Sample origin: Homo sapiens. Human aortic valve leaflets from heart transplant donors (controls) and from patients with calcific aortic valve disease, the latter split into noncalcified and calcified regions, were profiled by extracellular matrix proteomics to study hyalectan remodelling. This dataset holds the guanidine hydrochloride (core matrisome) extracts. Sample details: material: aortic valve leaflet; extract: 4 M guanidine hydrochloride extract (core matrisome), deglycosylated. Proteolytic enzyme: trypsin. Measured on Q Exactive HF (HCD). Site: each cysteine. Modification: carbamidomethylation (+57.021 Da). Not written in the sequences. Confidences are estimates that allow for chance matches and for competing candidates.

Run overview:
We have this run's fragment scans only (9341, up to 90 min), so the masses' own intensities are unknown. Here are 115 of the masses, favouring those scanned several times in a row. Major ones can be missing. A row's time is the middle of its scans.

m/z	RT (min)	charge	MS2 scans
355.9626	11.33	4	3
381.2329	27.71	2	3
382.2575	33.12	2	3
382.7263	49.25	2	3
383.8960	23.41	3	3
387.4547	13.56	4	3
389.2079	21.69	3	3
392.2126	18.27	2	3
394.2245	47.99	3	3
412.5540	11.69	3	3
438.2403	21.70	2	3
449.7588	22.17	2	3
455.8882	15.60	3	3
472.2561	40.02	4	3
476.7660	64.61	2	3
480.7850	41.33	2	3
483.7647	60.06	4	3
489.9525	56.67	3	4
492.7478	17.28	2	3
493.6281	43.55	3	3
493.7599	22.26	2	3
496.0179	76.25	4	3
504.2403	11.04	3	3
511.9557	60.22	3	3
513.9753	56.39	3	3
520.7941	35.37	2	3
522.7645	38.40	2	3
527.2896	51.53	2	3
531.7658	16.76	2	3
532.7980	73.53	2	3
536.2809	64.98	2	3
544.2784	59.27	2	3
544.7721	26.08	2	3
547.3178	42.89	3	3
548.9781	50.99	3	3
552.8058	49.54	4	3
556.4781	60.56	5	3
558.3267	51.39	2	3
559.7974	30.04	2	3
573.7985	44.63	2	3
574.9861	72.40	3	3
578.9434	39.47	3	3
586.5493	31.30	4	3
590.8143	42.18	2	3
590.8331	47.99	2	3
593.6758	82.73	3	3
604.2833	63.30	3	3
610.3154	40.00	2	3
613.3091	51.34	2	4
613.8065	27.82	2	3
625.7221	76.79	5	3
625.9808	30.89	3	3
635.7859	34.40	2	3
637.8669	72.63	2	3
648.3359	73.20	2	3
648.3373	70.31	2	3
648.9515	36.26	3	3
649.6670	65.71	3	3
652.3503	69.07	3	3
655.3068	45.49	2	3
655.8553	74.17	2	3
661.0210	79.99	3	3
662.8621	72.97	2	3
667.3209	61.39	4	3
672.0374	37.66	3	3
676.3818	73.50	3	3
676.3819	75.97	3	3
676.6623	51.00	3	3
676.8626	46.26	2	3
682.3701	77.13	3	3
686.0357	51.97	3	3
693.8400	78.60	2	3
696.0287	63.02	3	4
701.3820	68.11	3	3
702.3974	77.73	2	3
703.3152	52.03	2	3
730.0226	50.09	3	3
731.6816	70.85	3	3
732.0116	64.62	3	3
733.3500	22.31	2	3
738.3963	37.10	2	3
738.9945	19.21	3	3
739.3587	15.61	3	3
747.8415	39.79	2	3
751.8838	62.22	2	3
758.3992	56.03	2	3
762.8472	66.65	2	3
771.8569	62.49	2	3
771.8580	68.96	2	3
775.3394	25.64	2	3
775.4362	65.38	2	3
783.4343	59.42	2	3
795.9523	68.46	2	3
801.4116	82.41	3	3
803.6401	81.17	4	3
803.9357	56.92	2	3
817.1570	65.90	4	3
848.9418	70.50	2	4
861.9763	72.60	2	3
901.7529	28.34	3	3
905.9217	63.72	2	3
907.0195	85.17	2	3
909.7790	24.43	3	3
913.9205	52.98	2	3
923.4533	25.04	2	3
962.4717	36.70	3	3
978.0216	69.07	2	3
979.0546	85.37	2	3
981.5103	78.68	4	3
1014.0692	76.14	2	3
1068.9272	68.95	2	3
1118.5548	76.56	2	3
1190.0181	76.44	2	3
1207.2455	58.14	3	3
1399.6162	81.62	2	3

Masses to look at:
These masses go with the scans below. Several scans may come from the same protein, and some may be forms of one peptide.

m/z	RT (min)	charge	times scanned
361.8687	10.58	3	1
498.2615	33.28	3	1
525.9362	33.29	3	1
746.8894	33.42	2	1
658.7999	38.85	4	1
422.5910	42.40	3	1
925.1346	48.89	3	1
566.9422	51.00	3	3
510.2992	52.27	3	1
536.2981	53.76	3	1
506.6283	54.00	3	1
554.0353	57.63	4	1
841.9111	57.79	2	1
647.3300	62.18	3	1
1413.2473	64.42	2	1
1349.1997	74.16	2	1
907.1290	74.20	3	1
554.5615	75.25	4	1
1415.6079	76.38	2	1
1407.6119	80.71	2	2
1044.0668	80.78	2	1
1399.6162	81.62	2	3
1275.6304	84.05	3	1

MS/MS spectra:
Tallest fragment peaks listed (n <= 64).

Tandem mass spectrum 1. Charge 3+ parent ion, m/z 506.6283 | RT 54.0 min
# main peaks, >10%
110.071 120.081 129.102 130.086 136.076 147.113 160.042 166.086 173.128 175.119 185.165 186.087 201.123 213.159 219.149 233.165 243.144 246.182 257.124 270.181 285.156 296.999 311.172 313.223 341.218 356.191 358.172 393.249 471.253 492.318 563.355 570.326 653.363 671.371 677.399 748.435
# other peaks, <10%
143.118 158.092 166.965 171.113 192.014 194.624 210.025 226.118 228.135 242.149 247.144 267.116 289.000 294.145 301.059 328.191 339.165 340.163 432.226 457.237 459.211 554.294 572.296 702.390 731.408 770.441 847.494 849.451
Fragment annotation: [(147.113, "y1 +K"), (246.182, "y2 +V"), (393.249, "y3 +F"), (492.318, "y4 +V"), (563.355, "y5 +A"), (677.399, "y6 +N"), (748.435, "y7 +A"), (243.144, "b2 +NK"), (358.172, "b3 +D"), (471.253, "b4 +I"), (570.326, "b5 +V"), (671.371, "b6 +T"), (770.441, "b7 +V"), (129.102, "y1-H2O"), (130.086, "y1-NH3"), (731.408, "y7-NH3"), (226.118, "b2-NH3"), (340.163, "b3-H2O"), (653.363, "b6-H2O"), (143.118, "VA-CO internal"), (158.092, "AN-CO internal"), (171.113, "VA internal"), (173.128, "VT-CO internal"), (185.165, "IV-CO internal"), (186.087, "AN internal"), (201.123, "VT internal"), (213.159, "IV internal"), (219.149, "VF-CO internal"), (247.144, "VF internal"), (257.124, "ANA internal"), (285.156, "VAN internal"), (356.191, "VANA internal"), (432.226, "NAVF internal"), (120.081, "immonium F")]
Possible peptides:
1) NKDIVTVANAVFVK - secure, 99%
Source protein: Glia-derived nexin (SERPINE2, P07093)

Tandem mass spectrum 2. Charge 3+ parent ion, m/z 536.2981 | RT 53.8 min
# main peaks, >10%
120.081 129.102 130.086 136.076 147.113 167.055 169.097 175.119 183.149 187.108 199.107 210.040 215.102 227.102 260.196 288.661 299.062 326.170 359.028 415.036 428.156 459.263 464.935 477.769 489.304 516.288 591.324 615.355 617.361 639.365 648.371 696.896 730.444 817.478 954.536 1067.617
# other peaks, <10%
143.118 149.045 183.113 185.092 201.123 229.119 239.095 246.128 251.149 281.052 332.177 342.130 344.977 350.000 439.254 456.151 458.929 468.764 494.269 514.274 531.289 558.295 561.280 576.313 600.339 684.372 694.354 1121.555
Fragment annotation: [(147.113, "y1 +K"), (260.196, "y2 +L"), (489.304, "y4 +TQ"), (617.361, "y5 +Q"), (730.444, "y6 +L"), (817.478, "y7 +S"), (954.536, "y8 +H"), (477.769, "y8^2"), (1067.617, "y9 +L"), (648.371, "y11^2 +EV"), (696.896, "y12^2 +P"), (464.935, "y12^3"), (215.102, "b2 +VD"), (129.102, "y1-H2O"), (130.086, "y1-NH3"), (600.339, "y5-NH3"), (468.764, "y8-H2O^2"), (639.365, "y11-H2O^2"), (187.108, "a2"), (326.170, "PEV internal"), (342.130, "DPE internal"), (439.254, "PEVL internal"), (576.313, "PEVLH internal")]
Possible peptides:
1) VDPEVLHSLQTQLK - secure, 99%
Source protein: Angiopoietin-related protein 4 (ANGPTL4, Q9BY76)

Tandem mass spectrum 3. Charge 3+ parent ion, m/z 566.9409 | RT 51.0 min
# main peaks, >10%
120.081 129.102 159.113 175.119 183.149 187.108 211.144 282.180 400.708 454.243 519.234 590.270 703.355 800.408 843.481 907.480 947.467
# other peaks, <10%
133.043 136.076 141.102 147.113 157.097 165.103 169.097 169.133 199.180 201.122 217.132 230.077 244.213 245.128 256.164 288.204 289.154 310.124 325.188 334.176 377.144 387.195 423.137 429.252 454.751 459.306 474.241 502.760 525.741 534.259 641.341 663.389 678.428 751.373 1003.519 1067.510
Fragment annotation: [(175.119, "y1 +R"), (459.306, "y4 +GVK"), (663.389, "y6 +GF"), (907.480, "y8 +PM(ox)"), (454.243, "y8^2"), (1067.510, "y9 +C"), (534.259, "y9^2"), (157.097, "b2 +VG"), (256.164, "b3 +V"), (843.481, "y8-CH4SO"), (525.741, "y9-NH3^2"), (129.102, "a2"), (377.144, "NDF internal"), (120.081, "immonium F"), (133.043, "immonium C(cam)")]
Possible peptides:
1) VGVNDFCPM(ox)GFGVKR - secure, 99%
Source protein: Biglycan (BGN, P21810)

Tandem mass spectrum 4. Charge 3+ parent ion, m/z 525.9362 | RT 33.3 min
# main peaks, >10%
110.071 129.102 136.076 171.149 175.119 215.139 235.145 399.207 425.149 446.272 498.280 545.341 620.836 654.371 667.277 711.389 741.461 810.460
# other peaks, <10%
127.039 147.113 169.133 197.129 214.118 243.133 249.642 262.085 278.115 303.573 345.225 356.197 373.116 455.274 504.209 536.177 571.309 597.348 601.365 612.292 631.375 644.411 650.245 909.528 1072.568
Fragment annotation: [(175.119, "y1 +R"), (399.207, "y3 +SH"), (498.280, "y4 +V"), (249.642, "y4^2"), (597.348, "y5 +V"), (654.371, "y6 +G"), (711.389, "y7 +G"), (356.197, "y7^2"), (810.460, "y8 +V"), (909.528, "y9 +V"), (455.274, "y9^2"), (243.133, "b2 +LE"), (504.209, "b4 +M(ox)N"), (667.277, "b5 +Y"), (650.245, "b5-NH3"), (215.139, "a2"), (214.118, "VGG internal"), (262.085, "M(ox)N internal"), (278.115, "NY internal"), (425.149, "M(ox)NY internal"), (110.071, "immonium H"), (136.076, "immonium Y")]
Possible peptides:
1) LEM(ox)NYVVGGVVSHR - secure, 99%
Source protein: Fibulin-1 (FBLN1, P23142)

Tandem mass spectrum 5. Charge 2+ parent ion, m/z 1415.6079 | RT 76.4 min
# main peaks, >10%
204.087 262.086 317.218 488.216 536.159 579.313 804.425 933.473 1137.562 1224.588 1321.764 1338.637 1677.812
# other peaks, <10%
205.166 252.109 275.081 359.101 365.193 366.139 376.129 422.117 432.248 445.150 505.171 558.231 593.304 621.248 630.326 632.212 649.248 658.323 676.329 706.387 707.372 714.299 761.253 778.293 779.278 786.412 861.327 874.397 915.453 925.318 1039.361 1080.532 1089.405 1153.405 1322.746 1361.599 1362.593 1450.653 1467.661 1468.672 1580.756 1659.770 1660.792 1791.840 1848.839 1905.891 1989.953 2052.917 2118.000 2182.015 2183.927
Fragment annotation: [(317.218, "y3 +GLK"), (432.248, "y4 +D"), (579.313, "y5 +F"), (707.372, "y7 +GA"), (804.425, "y8 +P"), (933.473, "y9 +E"), (1080.532, "y10 +F"), (1137.562, "y11 +G"), (1224.588, "y12 +S"), (1338.637, "y13 +N"), (1467.661, "y14 +E"), (1580.756, "y15 +L"), (1677.812, "y16 +P"), (1791.840, "y17 +N"), (1905.891, "y19 +GG"), (2052.917, "y20 +M(ox)"), (262.086, "b2 +NM(ox)"), (376.129, "b3 +N"), (536.159, "b4 +C"), (649.248, "b5 +I"), (778.293, "b6 +E"), (925.318, "b7 +M(ox)"), (1039.361, "b9 +GG"), (1153.405, "b10 +N"), (786.412, "y8-H2O"), (915.453, "y9-H2O"), (1450.653, "y14-NH3"), (1660.792, "y16-NH3"), (359.101, "b3-NH3"), (632.212, "b5-NH3"), (761.253, "b6-NH3"), (861.327, "b7-CH4SO"), (1089.405, "b10-CH4SO"), (621.248, "a5"), (275.081, "NC internal"), (422.117, "M(ox)NC internal"), (488.216, "PGAFD internal"), (1468.672, "y14 iso1")]
Possible peptides:
1) NM(ox)NCIEM(ox)GGNPLENSGFEPGAFDGLK - secure, 99%
Source protein: Biglycan (BGN, P21810)

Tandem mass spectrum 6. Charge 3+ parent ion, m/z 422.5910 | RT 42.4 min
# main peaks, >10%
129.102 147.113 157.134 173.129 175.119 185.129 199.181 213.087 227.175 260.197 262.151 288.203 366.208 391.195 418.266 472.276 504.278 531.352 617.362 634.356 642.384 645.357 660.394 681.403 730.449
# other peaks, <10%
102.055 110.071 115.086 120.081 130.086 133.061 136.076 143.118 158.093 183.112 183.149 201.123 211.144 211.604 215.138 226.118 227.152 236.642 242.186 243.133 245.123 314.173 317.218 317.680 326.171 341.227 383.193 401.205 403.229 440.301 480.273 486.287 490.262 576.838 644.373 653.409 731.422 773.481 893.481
Fragment annotation: [(147.113, "y1 +K"), (260.197, "y2 +L"), (472.276, "y4 +PD"), (236.642, "y4^2"), (642.384, "y6 +GL"), (576.838, "y11^2"), (185.129, "b2 +LA"), (341.227, "b3 +R"), (440.301, "b4 +V"), (681.403, "b7 +PSG"), (129.102, "y1-H2O"), (130.086, "y1-NH3"), (242.186, "y2-H2O"), (157.134, "a2"), (653.409, "a7"), (326.171, "LPD internal"), (383.193, "GLPD internal")]
Possible peptides:
1) LARVPSGLPDLK - secure, 99%
Source protein: Biglycan (BGN, P21810)

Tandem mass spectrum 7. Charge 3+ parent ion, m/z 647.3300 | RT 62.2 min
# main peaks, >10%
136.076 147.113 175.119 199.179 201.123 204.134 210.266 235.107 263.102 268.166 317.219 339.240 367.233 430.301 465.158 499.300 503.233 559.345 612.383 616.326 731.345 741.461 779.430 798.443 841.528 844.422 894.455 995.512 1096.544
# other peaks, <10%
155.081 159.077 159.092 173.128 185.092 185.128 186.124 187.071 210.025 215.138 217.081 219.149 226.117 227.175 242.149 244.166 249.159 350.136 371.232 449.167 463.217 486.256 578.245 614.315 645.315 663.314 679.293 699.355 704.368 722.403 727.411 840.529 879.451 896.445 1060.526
Fragment annotation: [(147.113, "y1 +K"), (204.134, "y2 +G"), (317.219, "y3 +L"), (430.301, "y4 +I"), (559.345, "y5 +E"), (722.403, "y6 +Y"), (779.430, "y7 +G"), (894.455, "y8 +D"), (995.512, "y9 +T"), (1096.544, "y10 +T"), (486.256, "b4"), (614.315, "b6 +AG"), (896.445, "b17^2"), (186.124, "y2-H2O"), (201.123, "a2"), (350.136, "GYE internal"), (463.217, "GYEI internal"), (136.076, "immonium Y")]
Possible peptides:
1) DIKEAGN(deam)ITTDGYEILGK picked at isotope +2 - favoured, 80%
2) DIKEAGNITTDGYEILGK picked at isotope +3 - outside chance, 5%
Deamidation and a 13C precursor both add about 1 Da.
Source protein: Collagen alpha-1(XII) chain (COL12A1, Q99715)

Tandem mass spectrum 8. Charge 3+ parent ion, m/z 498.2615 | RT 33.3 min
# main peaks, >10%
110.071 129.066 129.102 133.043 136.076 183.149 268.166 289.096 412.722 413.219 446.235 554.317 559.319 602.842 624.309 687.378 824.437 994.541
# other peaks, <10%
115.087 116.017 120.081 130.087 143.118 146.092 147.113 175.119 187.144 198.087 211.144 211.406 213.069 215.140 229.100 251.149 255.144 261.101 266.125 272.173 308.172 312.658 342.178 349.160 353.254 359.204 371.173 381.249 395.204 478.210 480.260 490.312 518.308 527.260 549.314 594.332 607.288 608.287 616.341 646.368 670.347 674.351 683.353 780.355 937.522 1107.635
Fragment annotation: [(175.119, "y1 +R"), (272.173, "y2 +P"), (359.204, "y3 +S"), (446.235, "y4 +S"), (559.319, "y5 +L"), (687.378, "y6 +Q"), (824.437, "y7 +H"), (412.722, "y7^2"), (937.522, "y8 +L"), (994.541, "y9 +G"), (1107.635, "y10 +L"), (554.317, "y10^2"), (602.842, "y11^2 +P"), (129.066, "b2 +GA"), (289.096, "b3 +C"), (255.144, "y2-NH3"), (342.178, "y3-NH3"), (670.347, "y6-NH3"), (594.332, "y11-NH3^2"), (674.351, "y12-NH3^2"), (261.101, "a3"), (183.149, "PL-CO internal"), (211.144, "PL internal"), (251.149, "LH internal"), (266.125, "HQ internal"), (268.166, "PLG internal"), (308.172, "GLH internal"), (371.173, "CPL internal"), (381.249, "PLGL internal"), (518.308, "PLGLH internal"), (646.368, "PLGLHQ internal"), (110.071, "immonium H"), (133.043, "immonium C(cam)")]
Possible peptides:
1) GACPLGLHQLSSPR - secure, 99%
Source protein: Serine protease HTRA3 (HTRA3, P83110)

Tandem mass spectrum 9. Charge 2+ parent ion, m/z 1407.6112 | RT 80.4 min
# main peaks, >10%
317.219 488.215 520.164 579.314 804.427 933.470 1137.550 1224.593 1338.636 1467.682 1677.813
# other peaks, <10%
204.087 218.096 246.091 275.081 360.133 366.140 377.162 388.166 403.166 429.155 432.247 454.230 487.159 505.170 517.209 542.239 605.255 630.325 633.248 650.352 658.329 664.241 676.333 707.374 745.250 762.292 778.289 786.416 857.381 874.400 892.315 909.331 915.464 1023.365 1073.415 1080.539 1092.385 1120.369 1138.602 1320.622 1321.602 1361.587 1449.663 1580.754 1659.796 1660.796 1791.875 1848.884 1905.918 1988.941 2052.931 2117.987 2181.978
Relative to scan 5, this peptide measures about 15.99 Da lighter. Shared peaks include that scan's y12, y13, y14, y15, y16, y17, y19 and y20. Moved by the same mass: scan 5's b2 to 246.091, b3 to 360.133, b4 to 520.164, b5 to 633.248, b6 to 762.292.
Fragment annotation: [(317.219, "y3 +GLK"), (432.247, "y4 +D"), (579.314, "y5 +F"), (650.352, "y6 +A"), (707.374, "y7 +G"), (804.427, "y8 +P"), (933.470, "y9 +E"), (1080.539, "y10 +F"), (1137.550, "y11 +G"), (1224.593, "y12 +S"), (1338.636, "y13 +N"), (1467.682, "y14 +E"), (1580.754, "y15 +L"), (1677.813, "y16 +P"), (1791.875, "y17 +N"), (1848.884, "y18 +G"), (1905.918, "y19 +G"), (2052.931, "y20 +M(ox)"), (2181.978, "y21 +E"), (246.091, "b2 +NM"), (360.133, "b3 +N"), (520.164, "b4 +C"), (633.248, "b5 +I"), (762.292, "b6 +E"), (909.331, "b7 +M(ox)"), (1023.365, "b9 +GG"), (786.416, "y8-H2O"), (915.464, "y9-H2O"), (1320.622, "y13-H2O"), (1321.602, "y13-NH3"), (1449.663, "y14-H2O"), (1659.796, "y16-H2O"), (1660.796, "y16-NH3"), (1988.941, "y20-CH4SO"), (2117.987, "y21-CH4SO"), (1073.415, "b10-CH4SO"), (218.096, "a2"), (605.255, "a5"), (275.081, "NC internal"), (388.166, "NCI internal"), (403.166, "CIE internal"), (454.230, "NPLE internal"), (488.215, "PGAFD internal"), (517.209, "NCIE internal")]
Possible peptides:
1) NMNCIEM(ox)GGNPLENSGFEPGAFDGLK - secure, 99%
Source protein: Biglycan (BGN, P21810)

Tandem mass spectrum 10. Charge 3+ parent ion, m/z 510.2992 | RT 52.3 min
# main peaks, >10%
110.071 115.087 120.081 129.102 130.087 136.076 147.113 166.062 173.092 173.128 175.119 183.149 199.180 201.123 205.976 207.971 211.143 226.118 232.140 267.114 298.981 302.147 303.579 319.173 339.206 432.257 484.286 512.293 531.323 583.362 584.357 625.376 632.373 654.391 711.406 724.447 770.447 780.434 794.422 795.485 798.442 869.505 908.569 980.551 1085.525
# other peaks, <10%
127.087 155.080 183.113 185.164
Fragment annotation: [(175.119, "y1 +R"), (232.140, "y2 +G"), (319.173, "y3 +S"), (432.257, "y4 +L"), (531.323, "y5 +V"), (632.373, "y6 +T"), (484.286, "b4"), (583.362, "b5 +V"), (654.391, "b6 +A"), (711.406, "b7 +G"), (798.442, "b8 +S"), (302.147, "y3-NH3"), (127.087, "b2-NH3^2"), (780.434, "b8-H2O"), (980.551, "b10-H2O"), (770.447, "a8"), (173.128, "VT-CO internal"), (183.113, "VT-H2O internal"), (201.123, "VT internal")]
Possible peptides:
1) RLDVVAGSVTVLSGR - secure, 99%
Source protein: EMILIN-1 (EMILIN1, Q9Y6C2)

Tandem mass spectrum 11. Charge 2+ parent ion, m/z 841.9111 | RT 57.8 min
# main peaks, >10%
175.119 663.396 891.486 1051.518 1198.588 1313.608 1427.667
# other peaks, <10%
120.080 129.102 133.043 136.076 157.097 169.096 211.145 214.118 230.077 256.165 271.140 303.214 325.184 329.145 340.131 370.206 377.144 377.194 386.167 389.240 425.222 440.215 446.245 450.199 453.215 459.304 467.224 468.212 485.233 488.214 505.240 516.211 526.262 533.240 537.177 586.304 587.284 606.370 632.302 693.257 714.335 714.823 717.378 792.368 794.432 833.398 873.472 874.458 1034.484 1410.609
Relative to scan 3, this peptide measures about 15.99 Da lighter. Shared peaks include that scan's b2, b3, y1, y4 and y6. Shifted by that mass, divided by the ion's charge: that scan's y8 to 891.486, y8^2 to 446.245, y9 to 1051.518, y9^2 to 526.262.
Fragment annotation: [(175.119, "y1 +R"), (303.214, "y2 +K"), (459.304, "y4 +GV"), (606.370, "y5 +F"), (663.396, "y6 +G"), (794.432, "y7 +M"), (891.486, "y8 +P"), (446.245, "y8^2"), (1051.518, "y9 +C"), (526.262, "y9^2"), (1198.588, "y10 +F"), (1313.608, "y11 +D"), (1427.667, "y12 +N"), (714.335, "y12^2"), (792.368, "y14^2 +GV"), (157.097, "b2 +VG"), (256.165, "b3 +V"), (370.206, "b4 +N"), (485.233, "b5 +D"), (632.302, "b6 +F"), (874.458, "y8-NH3"), (1034.484, "y9-NH3"), (1410.609, "y12-NH3"), (467.224, "b5-H2O"), (468.212, "b5-NH3"), (129.102, "a2"), (833.398, "precursor-NH3^2"), (214.118, "VN internal"), (230.077, "ND internal"), (271.140, "GVN internal"), (329.145, "VND internal"), (377.144, "NDF internal"), (386.167, "GVND internal"), (537.177, "NDFC internal"), (120.080, "immonium F"), (133.043, "immonium C(cam)")]
Possible peptides:
1) VGVNDFCPMGFGVKR - secure, 99%
Source protein: Biglycan (BGN, P21810)

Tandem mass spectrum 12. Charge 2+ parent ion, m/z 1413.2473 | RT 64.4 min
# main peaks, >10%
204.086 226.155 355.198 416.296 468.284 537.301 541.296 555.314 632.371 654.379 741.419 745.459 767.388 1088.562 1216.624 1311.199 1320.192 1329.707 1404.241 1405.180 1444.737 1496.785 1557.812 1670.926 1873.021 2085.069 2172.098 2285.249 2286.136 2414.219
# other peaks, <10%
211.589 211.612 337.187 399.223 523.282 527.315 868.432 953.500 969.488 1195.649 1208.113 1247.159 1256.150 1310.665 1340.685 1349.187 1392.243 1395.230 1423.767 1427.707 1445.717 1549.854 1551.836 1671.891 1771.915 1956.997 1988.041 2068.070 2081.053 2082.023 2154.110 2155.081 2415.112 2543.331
Fragment annotation: [(416.296, "y3 +LRK"), (632.371, "y5 +SE"), (745.459, "y6 +I"), (1088.562, "y9 +NND"), (1216.624, "y10 +Q"), (1329.707, "y11 +L"), (1444.737, "y12 +D"), (1557.812, "y13 +L"), (1670.926, "y14 +L"), (1873.021, "y16 +TT"), (1988.041, "y17 +D"), (2085.069, "y18 +P"), (2172.098, "y19 +S"), (2414.219, "y21 +EI"), (1320.192, "y23^2 +PK"), (541.296, "b5"), (654.379, "b6 +I"), (741.419, "b7 +S"), (953.500, "b9 +PD"), (1496.785, "b14"), (2081.053, "b19"), (1427.707, "y12-NH3"), (2068.070, "y18-NH3"), (2154.110, "y19-H2O"), (2155.081, "y19-NH3"), (1311.199, "y23-H2O^2"), (523.282, "b5-H2O"), (1404.241, "precursor-H2O^2"), (226.155, "PK internal"), (337.187, "PKE-H2O internal"), (355.198, "PKE internal"), (555.314, "PKEIS internal")]
Possible peptides:
1) SVPKEISPDTTLLDLQNNDISELRK - secure, 99%
Source protein: Biglycan (BGN, P21810)

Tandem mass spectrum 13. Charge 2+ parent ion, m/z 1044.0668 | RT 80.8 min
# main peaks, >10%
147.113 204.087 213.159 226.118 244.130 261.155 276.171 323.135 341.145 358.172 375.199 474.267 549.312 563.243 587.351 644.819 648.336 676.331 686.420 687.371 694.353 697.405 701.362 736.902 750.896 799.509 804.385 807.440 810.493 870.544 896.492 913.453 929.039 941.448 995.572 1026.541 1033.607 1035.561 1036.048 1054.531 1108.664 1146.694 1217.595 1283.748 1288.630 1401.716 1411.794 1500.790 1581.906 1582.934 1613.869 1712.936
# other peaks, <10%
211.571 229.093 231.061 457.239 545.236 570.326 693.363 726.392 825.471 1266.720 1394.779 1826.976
Fragment annotation: [(147.113, "y1 +K"), (261.155, "y2 +N"), (375.199, "y3 +N"), (474.267, "y4 +V"), (587.351, "y5 +L"), (686.420, "y6 +V"), (799.509, "y7 +L"), (870.544, "y8 +A"), (1033.607, "y9 +Y"), (1146.694, "y10 +L"), (1283.748, "y11 +H"), (1411.794, "y12 +Q"), (1581.906, "y14 +GL"), (929.039, "y16^2 +FK"), (231.061, "b2 +DD"), (563.243, "b5 +FKG"), (676.331, "b6 +L"), (804.385, "b7 +Q"), (941.448, "b8 +H"), (1054.531, "b9 +L"), (1217.595, "b10 +Y"), (1288.630, "b11 +A"), (644.819, "b11^2"), (1401.716, "b12 +L"), (701.362, "b12^2"), (1500.790, "b13 +V"), (750.896, "b13^2"), (1613.869, "b14 +L"), (807.440, "b14^2"), (1712.936, "b15 +V"), (1826.976, "b16 +N"), (244.130, "y2-NH3"), (358.172, "y3-NH3"), (457.239, "y4-NH3"), (570.326, "y5-NH3"), (1266.720, "y11-NH3"), (1394.779, "y12-NH3"), (545.236, "b5-H2O"), (648.336, "a6"), (913.453, "a8"), (1026.541, "a9"), (1035.561, "precursor-NH3^2"), (213.159, "LV internal"), (229.093, "NN internal"), (276.171, "FK internal")]
Possible peptides:
1) DDFKGLQHLYALVLVNNK - secure, 99%
Source protein: Biglycan (BGN, P21810)

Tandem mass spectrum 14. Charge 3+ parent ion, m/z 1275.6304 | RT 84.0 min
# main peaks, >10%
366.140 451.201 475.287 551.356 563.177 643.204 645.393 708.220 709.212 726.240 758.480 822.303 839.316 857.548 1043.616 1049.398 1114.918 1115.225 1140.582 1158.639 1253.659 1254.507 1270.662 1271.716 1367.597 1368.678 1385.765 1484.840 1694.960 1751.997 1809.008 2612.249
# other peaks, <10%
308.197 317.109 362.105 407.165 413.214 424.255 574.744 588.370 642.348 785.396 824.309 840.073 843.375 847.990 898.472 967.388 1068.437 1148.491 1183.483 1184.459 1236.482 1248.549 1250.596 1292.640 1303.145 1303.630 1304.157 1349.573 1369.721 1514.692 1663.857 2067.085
Fragment annotation: [(475.287, "y4"), (588.370, "y5 +I"), (645.393, "y6 +G"), (758.480, "y7 +I"), (857.548, "y8 +V"), (1043.616, "y10 +GE"), (1158.639, "y11 +D"), (1271.716, "y12 +L"), (1385.765, "y13 +N"), (1484.840, "y14 +V"), (1694.960, "y16 +PL"), (847.990, "y16^2"), (1751.997, "y17 +G"), (1809.008, "y18 +G"), (2067.085, "y21 +GNS"), (317.109, "b3 +NSD"), (563.177, "b5 +MD"), (726.240, "b6 +Y"), (839.316, "b7 +I"), (967.388, "b8 +Q"), (1068.437, "b9 +T"), (1254.507, "b11 +DA"), (1367.597, "b12 +I"), (1369.721, "y27-H2O^2"), (708.220, "b6-H2O"), (709.212, "b6-NH3"), (822.303, "b7-NH3"), (1236.482, "b11-H2O"), (1349.573, "b12-H2O"), (362.105, "DMD internal"), (424.255, "PLVN internal")]
Possible peptides:
1) NSDMDYIQTDAIINYGNSGGPLVNLDGEVIGINTLK picked at isotope +1 - probable, 90%

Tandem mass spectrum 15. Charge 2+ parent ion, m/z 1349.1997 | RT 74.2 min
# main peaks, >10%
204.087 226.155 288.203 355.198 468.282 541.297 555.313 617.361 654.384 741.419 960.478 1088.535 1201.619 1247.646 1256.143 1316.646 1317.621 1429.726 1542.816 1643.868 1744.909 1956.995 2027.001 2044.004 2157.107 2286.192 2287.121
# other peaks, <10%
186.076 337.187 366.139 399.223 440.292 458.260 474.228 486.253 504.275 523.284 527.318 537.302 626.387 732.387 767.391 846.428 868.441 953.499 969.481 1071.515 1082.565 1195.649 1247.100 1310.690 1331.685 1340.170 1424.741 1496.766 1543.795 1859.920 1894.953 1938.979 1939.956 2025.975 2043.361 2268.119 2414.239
Against scan 12, the neutral mass is about 128.10 Da lighter. Shared peaks include scan 12's b5, b6, b7, b9 and b14. Moved by the same mass: that scan's y3 to 288.203 (y2 here), y5 to 504.275 (y4 here), y6 to 617.361 (y5 here), y9 to 960.478 (y8 here), y10 to 1088.535 (y9 here).
Fragment annotation: [(288.203, "y2 +LR"), (504.275, "y4 +SE"), (617.361, "y5 +I"), (732.387, "y6 +D"), (846.428, "y7 +N"), (960.478, "y8 +N"), (1088.535, "y9 +Q"), (1201.619, "y10 +L"), (1316.646, "y11 +D"), (1429.726, "y12 +L"), (1542.816, "y13 +L"), (1643.868, "y14 +T"), (1744.909, "y15 +T"), (1859.920, "y16 +D"), (1956.995, "y17 +P"), (2044.004, "y18 +S"), (2157.107, "y19 +I"), (2414.239, "y21 +KE"), (1256.143, "y22^2 +P"), (541.297, "b5"), (654.384, "b6 +I"), (741.419, "b7 +S"), (953.499, "b9 +PD"), (1496.766, "b14"), (1071.515, "y9-NH3"), (1938.979, "y17-H2O"), (1939.956, "y17-NH3"), (2025.975, "y18-H2O"), (2027.001, "y18-NH3"), (2268.119, "y20-H2O"), (1247.646, "y22-NH3^2"), (523.284, "b5-H2O"), (626.387, "a6"), (226.155, "PK internal"), (337.187, "PKE-H2O internal"), (355.198, "PKE internal"), (458.260, "KEIS internal"), (468.282, "PKEI internal"), (555.313, "PKEIS internal")]
Possible peptides:
1) SVPKEISPDTTLLDLQNNDISELR - secure, 99%
Source protein: Biglycan (BGN, P21810)

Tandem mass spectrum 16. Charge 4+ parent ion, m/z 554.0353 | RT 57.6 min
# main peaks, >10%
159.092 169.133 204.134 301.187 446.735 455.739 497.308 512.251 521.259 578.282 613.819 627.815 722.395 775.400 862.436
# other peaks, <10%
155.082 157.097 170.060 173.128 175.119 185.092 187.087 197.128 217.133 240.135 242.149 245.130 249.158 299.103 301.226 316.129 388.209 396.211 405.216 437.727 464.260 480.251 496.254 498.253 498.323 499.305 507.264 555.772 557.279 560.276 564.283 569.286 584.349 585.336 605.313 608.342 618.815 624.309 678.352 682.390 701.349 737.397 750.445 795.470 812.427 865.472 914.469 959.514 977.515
Fragment annotation: [(204.134, "y2 +GK"), (301.187, "y3 +P"), (497.308, "y5 +PV"), (249.158, "y5^2"), (812.427, "y7 +WE"), (959.514, "y8 +F"), (480.251, "y8^2"), (585.336, "b5"), (722.395, "b6 +H"), (405.216, "b7^2 +S"), (455.739, "b8^2 +T"), (521.259, "b9^2 +M"), (578.282, "b10^2 +N"), (627.815, "b11^2 +V"), (701.349, "b12^2 +F"), (608.342, "y6-H2O"), (396.211, "b7-H2O^2"), (446.735, "b8-H2O^2"), (512.251, "b9-H2O^2"), (569.286, "b10-H2O^2"), (618.815, "b11-H2O^2"), (155.082, "PG internal"), (169.133, "PV-CO internal"), (197.128, "PV internal"), (316.129, "WE internal"), (159.092, "immonium W")]
Possible peptides:
1) LRDVTHSTMNVFWEPVPGK - secure, 99%
Source protein: Collagen alpha-1(XII) chain (COL12A1, Q99715)

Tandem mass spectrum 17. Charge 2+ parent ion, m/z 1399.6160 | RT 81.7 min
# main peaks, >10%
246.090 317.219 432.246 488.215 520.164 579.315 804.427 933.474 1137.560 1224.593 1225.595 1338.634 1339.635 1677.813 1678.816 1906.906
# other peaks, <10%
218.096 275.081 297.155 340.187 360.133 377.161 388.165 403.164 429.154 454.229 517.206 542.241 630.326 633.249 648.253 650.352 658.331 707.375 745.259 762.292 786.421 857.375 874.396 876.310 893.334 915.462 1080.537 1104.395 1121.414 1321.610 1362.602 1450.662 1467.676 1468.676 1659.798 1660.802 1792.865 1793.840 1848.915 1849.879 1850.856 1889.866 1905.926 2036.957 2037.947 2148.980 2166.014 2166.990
Against scan 9, the neutral mass is about 15.99 Da lighter. Recurring here: scan 9's y8, y9, y10, y11, y12, y13, y14 and y16. Shifted by that mass: that scan's b7 to 893.334, y20 to 2036.957.
Fragment annotation: [(317.219, "y3 +GLK"), (432.246, "y4 +D"), (579.315, "y5 +F"), (650.352, "y6 +A"), (707.375, "y7 +G"), (804.427, "y8 +P"), (933.474, "y9 +E"), (1080.537, "y10 +F"), (1137.560, "y11 +G"), (1224.593, "y12 +S"), (1338.634, "y13 +N"), (1467.676, "y14 +E"), (1677.813, "y16 +PL"), (2036.957, "y20"), (246.090, "b2 +NM"), (360.133, "b3 +N"), (520.164, "b4 +C"), (633.249, "b5 +I"), (762.292, "b6 +E"), (893.334, "b7 +M"), (1121.414, "b10 +GGN"), (786.421, "y8-H2O"), (915.462, "y9-H2O"), (1321.610, "y13-NH3"), (1450.662, "y14-NH3"), (1659.798, "y16-H2O"), (1660.802, "y16-NH3"), (745.259, "b6-NH3"), (876.310, "b7-NH3"), (1104.395, "b10-NH3"), (218.096, "a2"), (275.081, "NC internal"), (340.187, "PLE internal"), (388.165, "NCI internal"), (403.164, "CIE internal"), (454.229, "NPLE internal"), (488.215, "PGAFD internal"), (517.206, "NCIE internal"), (1225.595, "y12 iso1"), (1339.635, "y13 iso1"), (1468.676, "y14 iso1"), (1678.816, "y16 iso1"), (2037.947, "y20 iso1")]
Possible peptides:
1) NMNCIEMGGNPLENSGFEPGAFDGLK - secure, 99%
Source protein: Biglycan (BGN, P21810)

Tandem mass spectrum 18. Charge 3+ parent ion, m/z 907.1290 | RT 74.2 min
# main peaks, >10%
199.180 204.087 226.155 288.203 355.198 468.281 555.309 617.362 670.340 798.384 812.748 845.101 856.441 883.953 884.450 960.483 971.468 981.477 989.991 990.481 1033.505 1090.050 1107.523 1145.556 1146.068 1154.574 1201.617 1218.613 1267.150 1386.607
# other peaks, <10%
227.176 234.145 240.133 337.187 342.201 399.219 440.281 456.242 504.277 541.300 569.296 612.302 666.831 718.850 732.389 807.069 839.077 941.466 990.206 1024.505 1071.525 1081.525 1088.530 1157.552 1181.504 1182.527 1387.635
Relative to scan 15, this peptide measures about 21.98 Da heavier. Shared peaks include scan 15's b5, y2, y4, y5, y6, y8, y9 and y10. Shifted by that mass, divided by the ion's charge: scan 15's y22^2 to 1267.150.
Fragment annotation: [(288.203, "y2 +LR"), (504.277, "y4 +SE"), (617.362, "y5 +I"), (732.389, "y6 +D"), (960.483, "y8 +NN"), (1088.530, "y9 +Q"), (1201.617, "y10 +L"), (883.953, "y15^2"), (941.466, "y16^2 +D"), (989.991, "y17^2 +P"), (1033.505, "y18^2 +S"), (1090.050, "y19^2 +I"), (1154.574, "y20^2 +E"), (1218.613, "y21^2 +K"), (812.748, "y21^3"), (1267.150, "y22^2 +P"), (845.101, "y22^3"), (541.300, "b5"), (1071.525, "y9-NH3"), (981.477, "y17-NH3^2"), (1024.505, "y18-H2O^2"), (1081.525, "y19-NH3^2"), (1145.556, "y20-H2O^2"), (1146.068, "y20-NH3^2"), (569.296, "b11-H2O^2"), (199.180, "LL-CO internal"), (226.155, "PK internal"), (227.176, "LL internal"), (337.187, "PKE-H2O internal"), (355.198, "PKE internal"), (468.281, "PKEI internal"), (884.450, "y15^2 iso1")]
Possible peptides:
1) SVPKEISPDTTLLDLQNNDISELR with a sodium ion in place of a proton (+21.982 Da) (unlocalised) - probable, 90%
Source protein: Biglycan (BGN, P21810)

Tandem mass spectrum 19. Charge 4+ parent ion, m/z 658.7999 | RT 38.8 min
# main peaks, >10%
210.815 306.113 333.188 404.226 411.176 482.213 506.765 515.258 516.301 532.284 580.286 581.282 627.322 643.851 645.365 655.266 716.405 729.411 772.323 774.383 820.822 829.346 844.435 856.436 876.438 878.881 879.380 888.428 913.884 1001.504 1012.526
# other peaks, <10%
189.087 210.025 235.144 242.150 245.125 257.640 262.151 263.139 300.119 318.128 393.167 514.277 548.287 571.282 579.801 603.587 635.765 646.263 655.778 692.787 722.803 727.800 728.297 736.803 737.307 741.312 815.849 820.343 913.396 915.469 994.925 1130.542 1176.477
Fragment annotation: [(262.151, "y2 +SR"), (333.188, "y3 +A"), (404.226, "y4 +A"), (532.284, "y5 +Q"), (645.365, "y6 +L"), (716.405, "y7 +A"), (876.438, "y8 +C"), (411.176, "b3 +WSH"), (482.213, "b4 +A"), (581.282, "b5 +V"), (741.312, "b6 +C"), (655.266, "b12^2"), (736.803, "b13^2 +Y"), (772.323, "b14^2 +A"), (829.346, "b15^2 +N"), (878.881, "b16^2 +V"), (245.125, "y2-NH3"), (514.277, "y5-H2O"), (515.258, "y5-NH3"), (257.640, "y5-H2O^2"), (393.167, "b3-H2O"), (646.263, "b12-H2O^2"), (727.800, "b13-H2O^2"), (820.343, "b15-H2O^2"), (820.822, "b15-NH3^2"), (242.150, "LQ internal"), (728.297, "b13-H2O^2 iso1"), (737.307, "b13^2 iso1"), (879.380, "b16^2 iso1")]
Possible peptides:
1) WSHAVCGTDGHTYANVCALQAASR - secure, 99%
Source protein: Serine protease HTRA3 (HTRA3, P83110)

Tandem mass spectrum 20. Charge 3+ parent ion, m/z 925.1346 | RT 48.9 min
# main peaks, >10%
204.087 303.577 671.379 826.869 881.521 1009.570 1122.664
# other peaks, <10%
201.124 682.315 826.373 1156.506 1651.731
Fragment annotation: [(671.379, "y6"), (881.521, "y8 +PL"), (1009.570, "y9 +Q"), (1122.664, "y10 +I"), (1156.506, "b13"), (1651.731, "b18"), (826.373, "b18^2"), (826.869, "b18^2 iso1")]
Possible peptides:
1) GEAGHP(ox)GPP(ox)GPP(ox)GP(ox)PGEVIQPLPIQASR - outside chance, 15%
2) GEAGHP(ox)GP(ox)P(ox)GPPGPP(ox)GEVIQPLPIQASR - outside chance, 15%
3) none of these - favoured, 70%
The site of the modification is ambiguous.
Source protein: Collagen alpha-1(V) chain (COL5A1, P20908), if the peptide is right

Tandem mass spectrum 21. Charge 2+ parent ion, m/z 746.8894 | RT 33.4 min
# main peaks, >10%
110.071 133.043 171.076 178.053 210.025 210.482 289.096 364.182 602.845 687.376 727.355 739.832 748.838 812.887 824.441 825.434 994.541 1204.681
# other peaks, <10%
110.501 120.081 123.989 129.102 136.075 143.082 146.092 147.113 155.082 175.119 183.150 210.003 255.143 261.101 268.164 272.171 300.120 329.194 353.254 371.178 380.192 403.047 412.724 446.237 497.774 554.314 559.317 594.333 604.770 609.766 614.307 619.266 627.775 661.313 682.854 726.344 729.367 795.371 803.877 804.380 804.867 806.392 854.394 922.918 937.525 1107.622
Same neutral mass as scan 8, in a different charge state and at about the same time. Shared peaks include scan 8's y6, y7, y7^2, y8, y9, y10, y10^2 and y11^2.
Fragment annotation: [(175.119, "y1 +R"), (272.171, "y2 +P"), (446.237, "y4 +SS"), (559.317, "y5 +L"), (687.376, "y6 +Q"), (824.441, "y7 +H"), (412.724, "y7^2"), (937.525, "y8 +L"), (994.541, "y9 +G"), (497.774, "y9^2"), (1107.622, "y10 +L"), (554.314, "y10^2"), (1204.681, "y11 +P"), (602.845, "y11^2"), (682.854, "y12^2 +C"), (289.096, "b3 +GAC"), (806.392, "b8"), (255.143, "y2-NH3"), (594.333, "y11-NH3^2"), (261.101, "a3"), (268.164, "PLG internal"), (110.071, "immonium H"), (133.043, "immonium C(cam)")]
Possible peptides:
1) GACPLGLHQLSSPR - secure, 99%
Source protein: Serine protease HTRA3 (HTRA3, P83110)

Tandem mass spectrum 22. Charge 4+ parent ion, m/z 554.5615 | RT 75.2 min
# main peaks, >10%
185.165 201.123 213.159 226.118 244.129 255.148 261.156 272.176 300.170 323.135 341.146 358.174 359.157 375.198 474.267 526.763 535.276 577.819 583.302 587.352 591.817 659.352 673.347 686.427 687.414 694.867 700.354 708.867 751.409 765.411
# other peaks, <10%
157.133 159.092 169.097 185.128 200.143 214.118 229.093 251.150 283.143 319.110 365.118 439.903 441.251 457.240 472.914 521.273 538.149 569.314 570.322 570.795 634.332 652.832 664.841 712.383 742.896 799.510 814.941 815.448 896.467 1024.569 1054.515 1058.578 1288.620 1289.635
Relative to scan 13, this peptide measures about 128.10 Da heavier. Shared peaks include that scan's y2, y3, y4, y5 and y7. Shifted by that mass, divided by the ion's charge: scan 13's b2 to 359.157 (b3 here), b11^2 to 708.867 (b12^2 here), b12^2 to 765.411 (b13^2 here), b13^2 to 814.941 (b14^2 here).
Fragment annotation: [(261.156, "y2 +NK"), (375.198, "y3 +N"), (474.267, "y4 +V"), (587.352, "y5 +L"), (799.510, "y7 +LV"), (244.129, "b2 +KD"), (359.157, "b3 +D"), (535.276, "b9^2"), (591.817, "b10^2 +L"), (673.347, "b11^2 +Y"), (708.867, "b12^2 +A"), (472.914, "b12^3"), (765.411, "b13^2 +L"), (814.941, "b14^2 +V"), (358.174, "y3-NH3"), (457.240, "y4-NH3"), (570.322, "y5-NH3"), (226.118, "b2-H2O"), (341.146, "b3-H2O"), (526.763, "b9-NH3^2"), (583.302, "b10-NH3^2"), (664.841, "b11-NH3^2"), (700.354, "b12-NH3^2"), (157.133, "AL-CO internal"), (185.128, "AL internal"), (185.165, "LV-CO internal"), (213.159, "LV internal"), (214.118, "VN internal"), (229.093, "NN internal"), (251.150, "HL internal"), (815.448, "b14^2 iso1")]
Possible peptides:
1) KDDFKGLQHLYALVLVNNK - secure, 99%
Source protein: Biglycan (BGN, P21810)

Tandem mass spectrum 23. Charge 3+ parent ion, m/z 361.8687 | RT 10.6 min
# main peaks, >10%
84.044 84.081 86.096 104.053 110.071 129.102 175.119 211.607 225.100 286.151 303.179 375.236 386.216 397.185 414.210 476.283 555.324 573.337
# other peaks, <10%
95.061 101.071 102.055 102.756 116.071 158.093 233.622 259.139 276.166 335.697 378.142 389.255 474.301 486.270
Fragment annotation: [(175.119, "y1 +R"), (276.166, "y2 +T"), (389.255, "y3 +L"), (476.283, "y4 +S"), (573.337, "y5 +P"), (335.697, "y6^2 +P"), (286.151, "b2 +RE"), (414.210, "b3 +Q"), (158.093, "y1-NH3"), (259.139, "y2-NH3"), (555.324, "y5-H2O"), (397.185, "b3-NH3"), (386.216, "a3"), (84.044, "immonium E-H2O"), (86.096, "immonium L/I"), (101.071, "immonium Q"), (102.055, "immonium E")]
Possible peptides:
1) REQPPSLTR - secure, 99%
Source protein: Coagulation factor XII (F12, P00748)

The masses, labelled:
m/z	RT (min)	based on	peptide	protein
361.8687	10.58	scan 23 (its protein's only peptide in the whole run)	REQPPSLTR	F12 (rests on one peptide)
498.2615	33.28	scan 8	GACPLGLHQLSSPR	HTRA3
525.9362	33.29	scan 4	LEM(ox)NYVVGGVVSHR	FBLN1
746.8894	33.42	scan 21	GACPLGLHQLSSPR	HTRA3
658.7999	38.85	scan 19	WSHAVCGTDGHTYANVCALQAASR	HTRA3
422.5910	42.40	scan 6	LARVPSGLPDLK	BGN
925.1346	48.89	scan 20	GEAGHP(ox)GPP(ox)GPP(ox)GP(ox)PGEVIQPLPIQASR (only a guess)	COL5A1, if the peptide is right
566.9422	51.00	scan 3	VGVNDFCPM(ox)GFGVKR	BGN
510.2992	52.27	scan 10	RLDVVAGSVTVLSGR	EMILIN1
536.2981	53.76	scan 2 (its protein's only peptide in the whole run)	VDPEVLHSLQTQLK	ANGPTL4 (rests on one peptide)
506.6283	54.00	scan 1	NKDIVTVANAVFVK	SERPINE2
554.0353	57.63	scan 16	LRDVTHSTMNVFWEPVPGK	COL12A1
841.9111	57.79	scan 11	VGVNDFCPMGFGVKR	BGN
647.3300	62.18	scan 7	DIKEAGN(deam)ITTDGYEILGK picked at isotope +2 (uncertain)	COL12A1
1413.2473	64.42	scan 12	SVPKEISPDTTLLDLQNNDISELRK	BGN
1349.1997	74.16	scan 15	SVPKEISPDTTLLDLQNNDISELR	BGN
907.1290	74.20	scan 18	SVPKEISPDTTLLDLQNNDISELR with a sodium ion in place of a proton (+21.982 Da) (unlocalised)	BGN
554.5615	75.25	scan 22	KDDFKGLQHLYALVLVNNK	BGN
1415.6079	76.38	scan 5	NM(ox)NCIEM(ox)GGNPLENSGFEPGAFDGLK	BGN
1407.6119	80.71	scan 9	NMNCIEM(ox)GGNPLENSGFEPGAFDGLK	BGN
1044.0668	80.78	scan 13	DDFKGLQHLYALVLVNNK	BGN
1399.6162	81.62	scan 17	NMNCIEMGGNPLENSGFEPGAFDGLK	BGN
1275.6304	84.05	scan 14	NSDMDYIQTDAIINYGNSGGPLVNLDGEVIGINTLK picked at isotope +1	-

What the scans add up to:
- Scans 3, 5, 6, 9, 11, 12, 13, 15, 17, 18 and 22: 7 peptides of Biglycan (BGN, P21810). These scans cover residues 83-125, 184-209, 289-300 and 315-329 of its 368 residues.
- Scans 7 and 16: 2 peptides of Collagen alpha-1(XII) chain (COL12A1, Q99715). These scans cover residues 1574-1592 and 2673-2690 of its 3063 residues.
- Scans 8, 19 and 21: 2 peptides of Serine protease HTRA3 (HTRA3, P83110). These scans cover residues 85-108 and 124-137 of its 453 residues.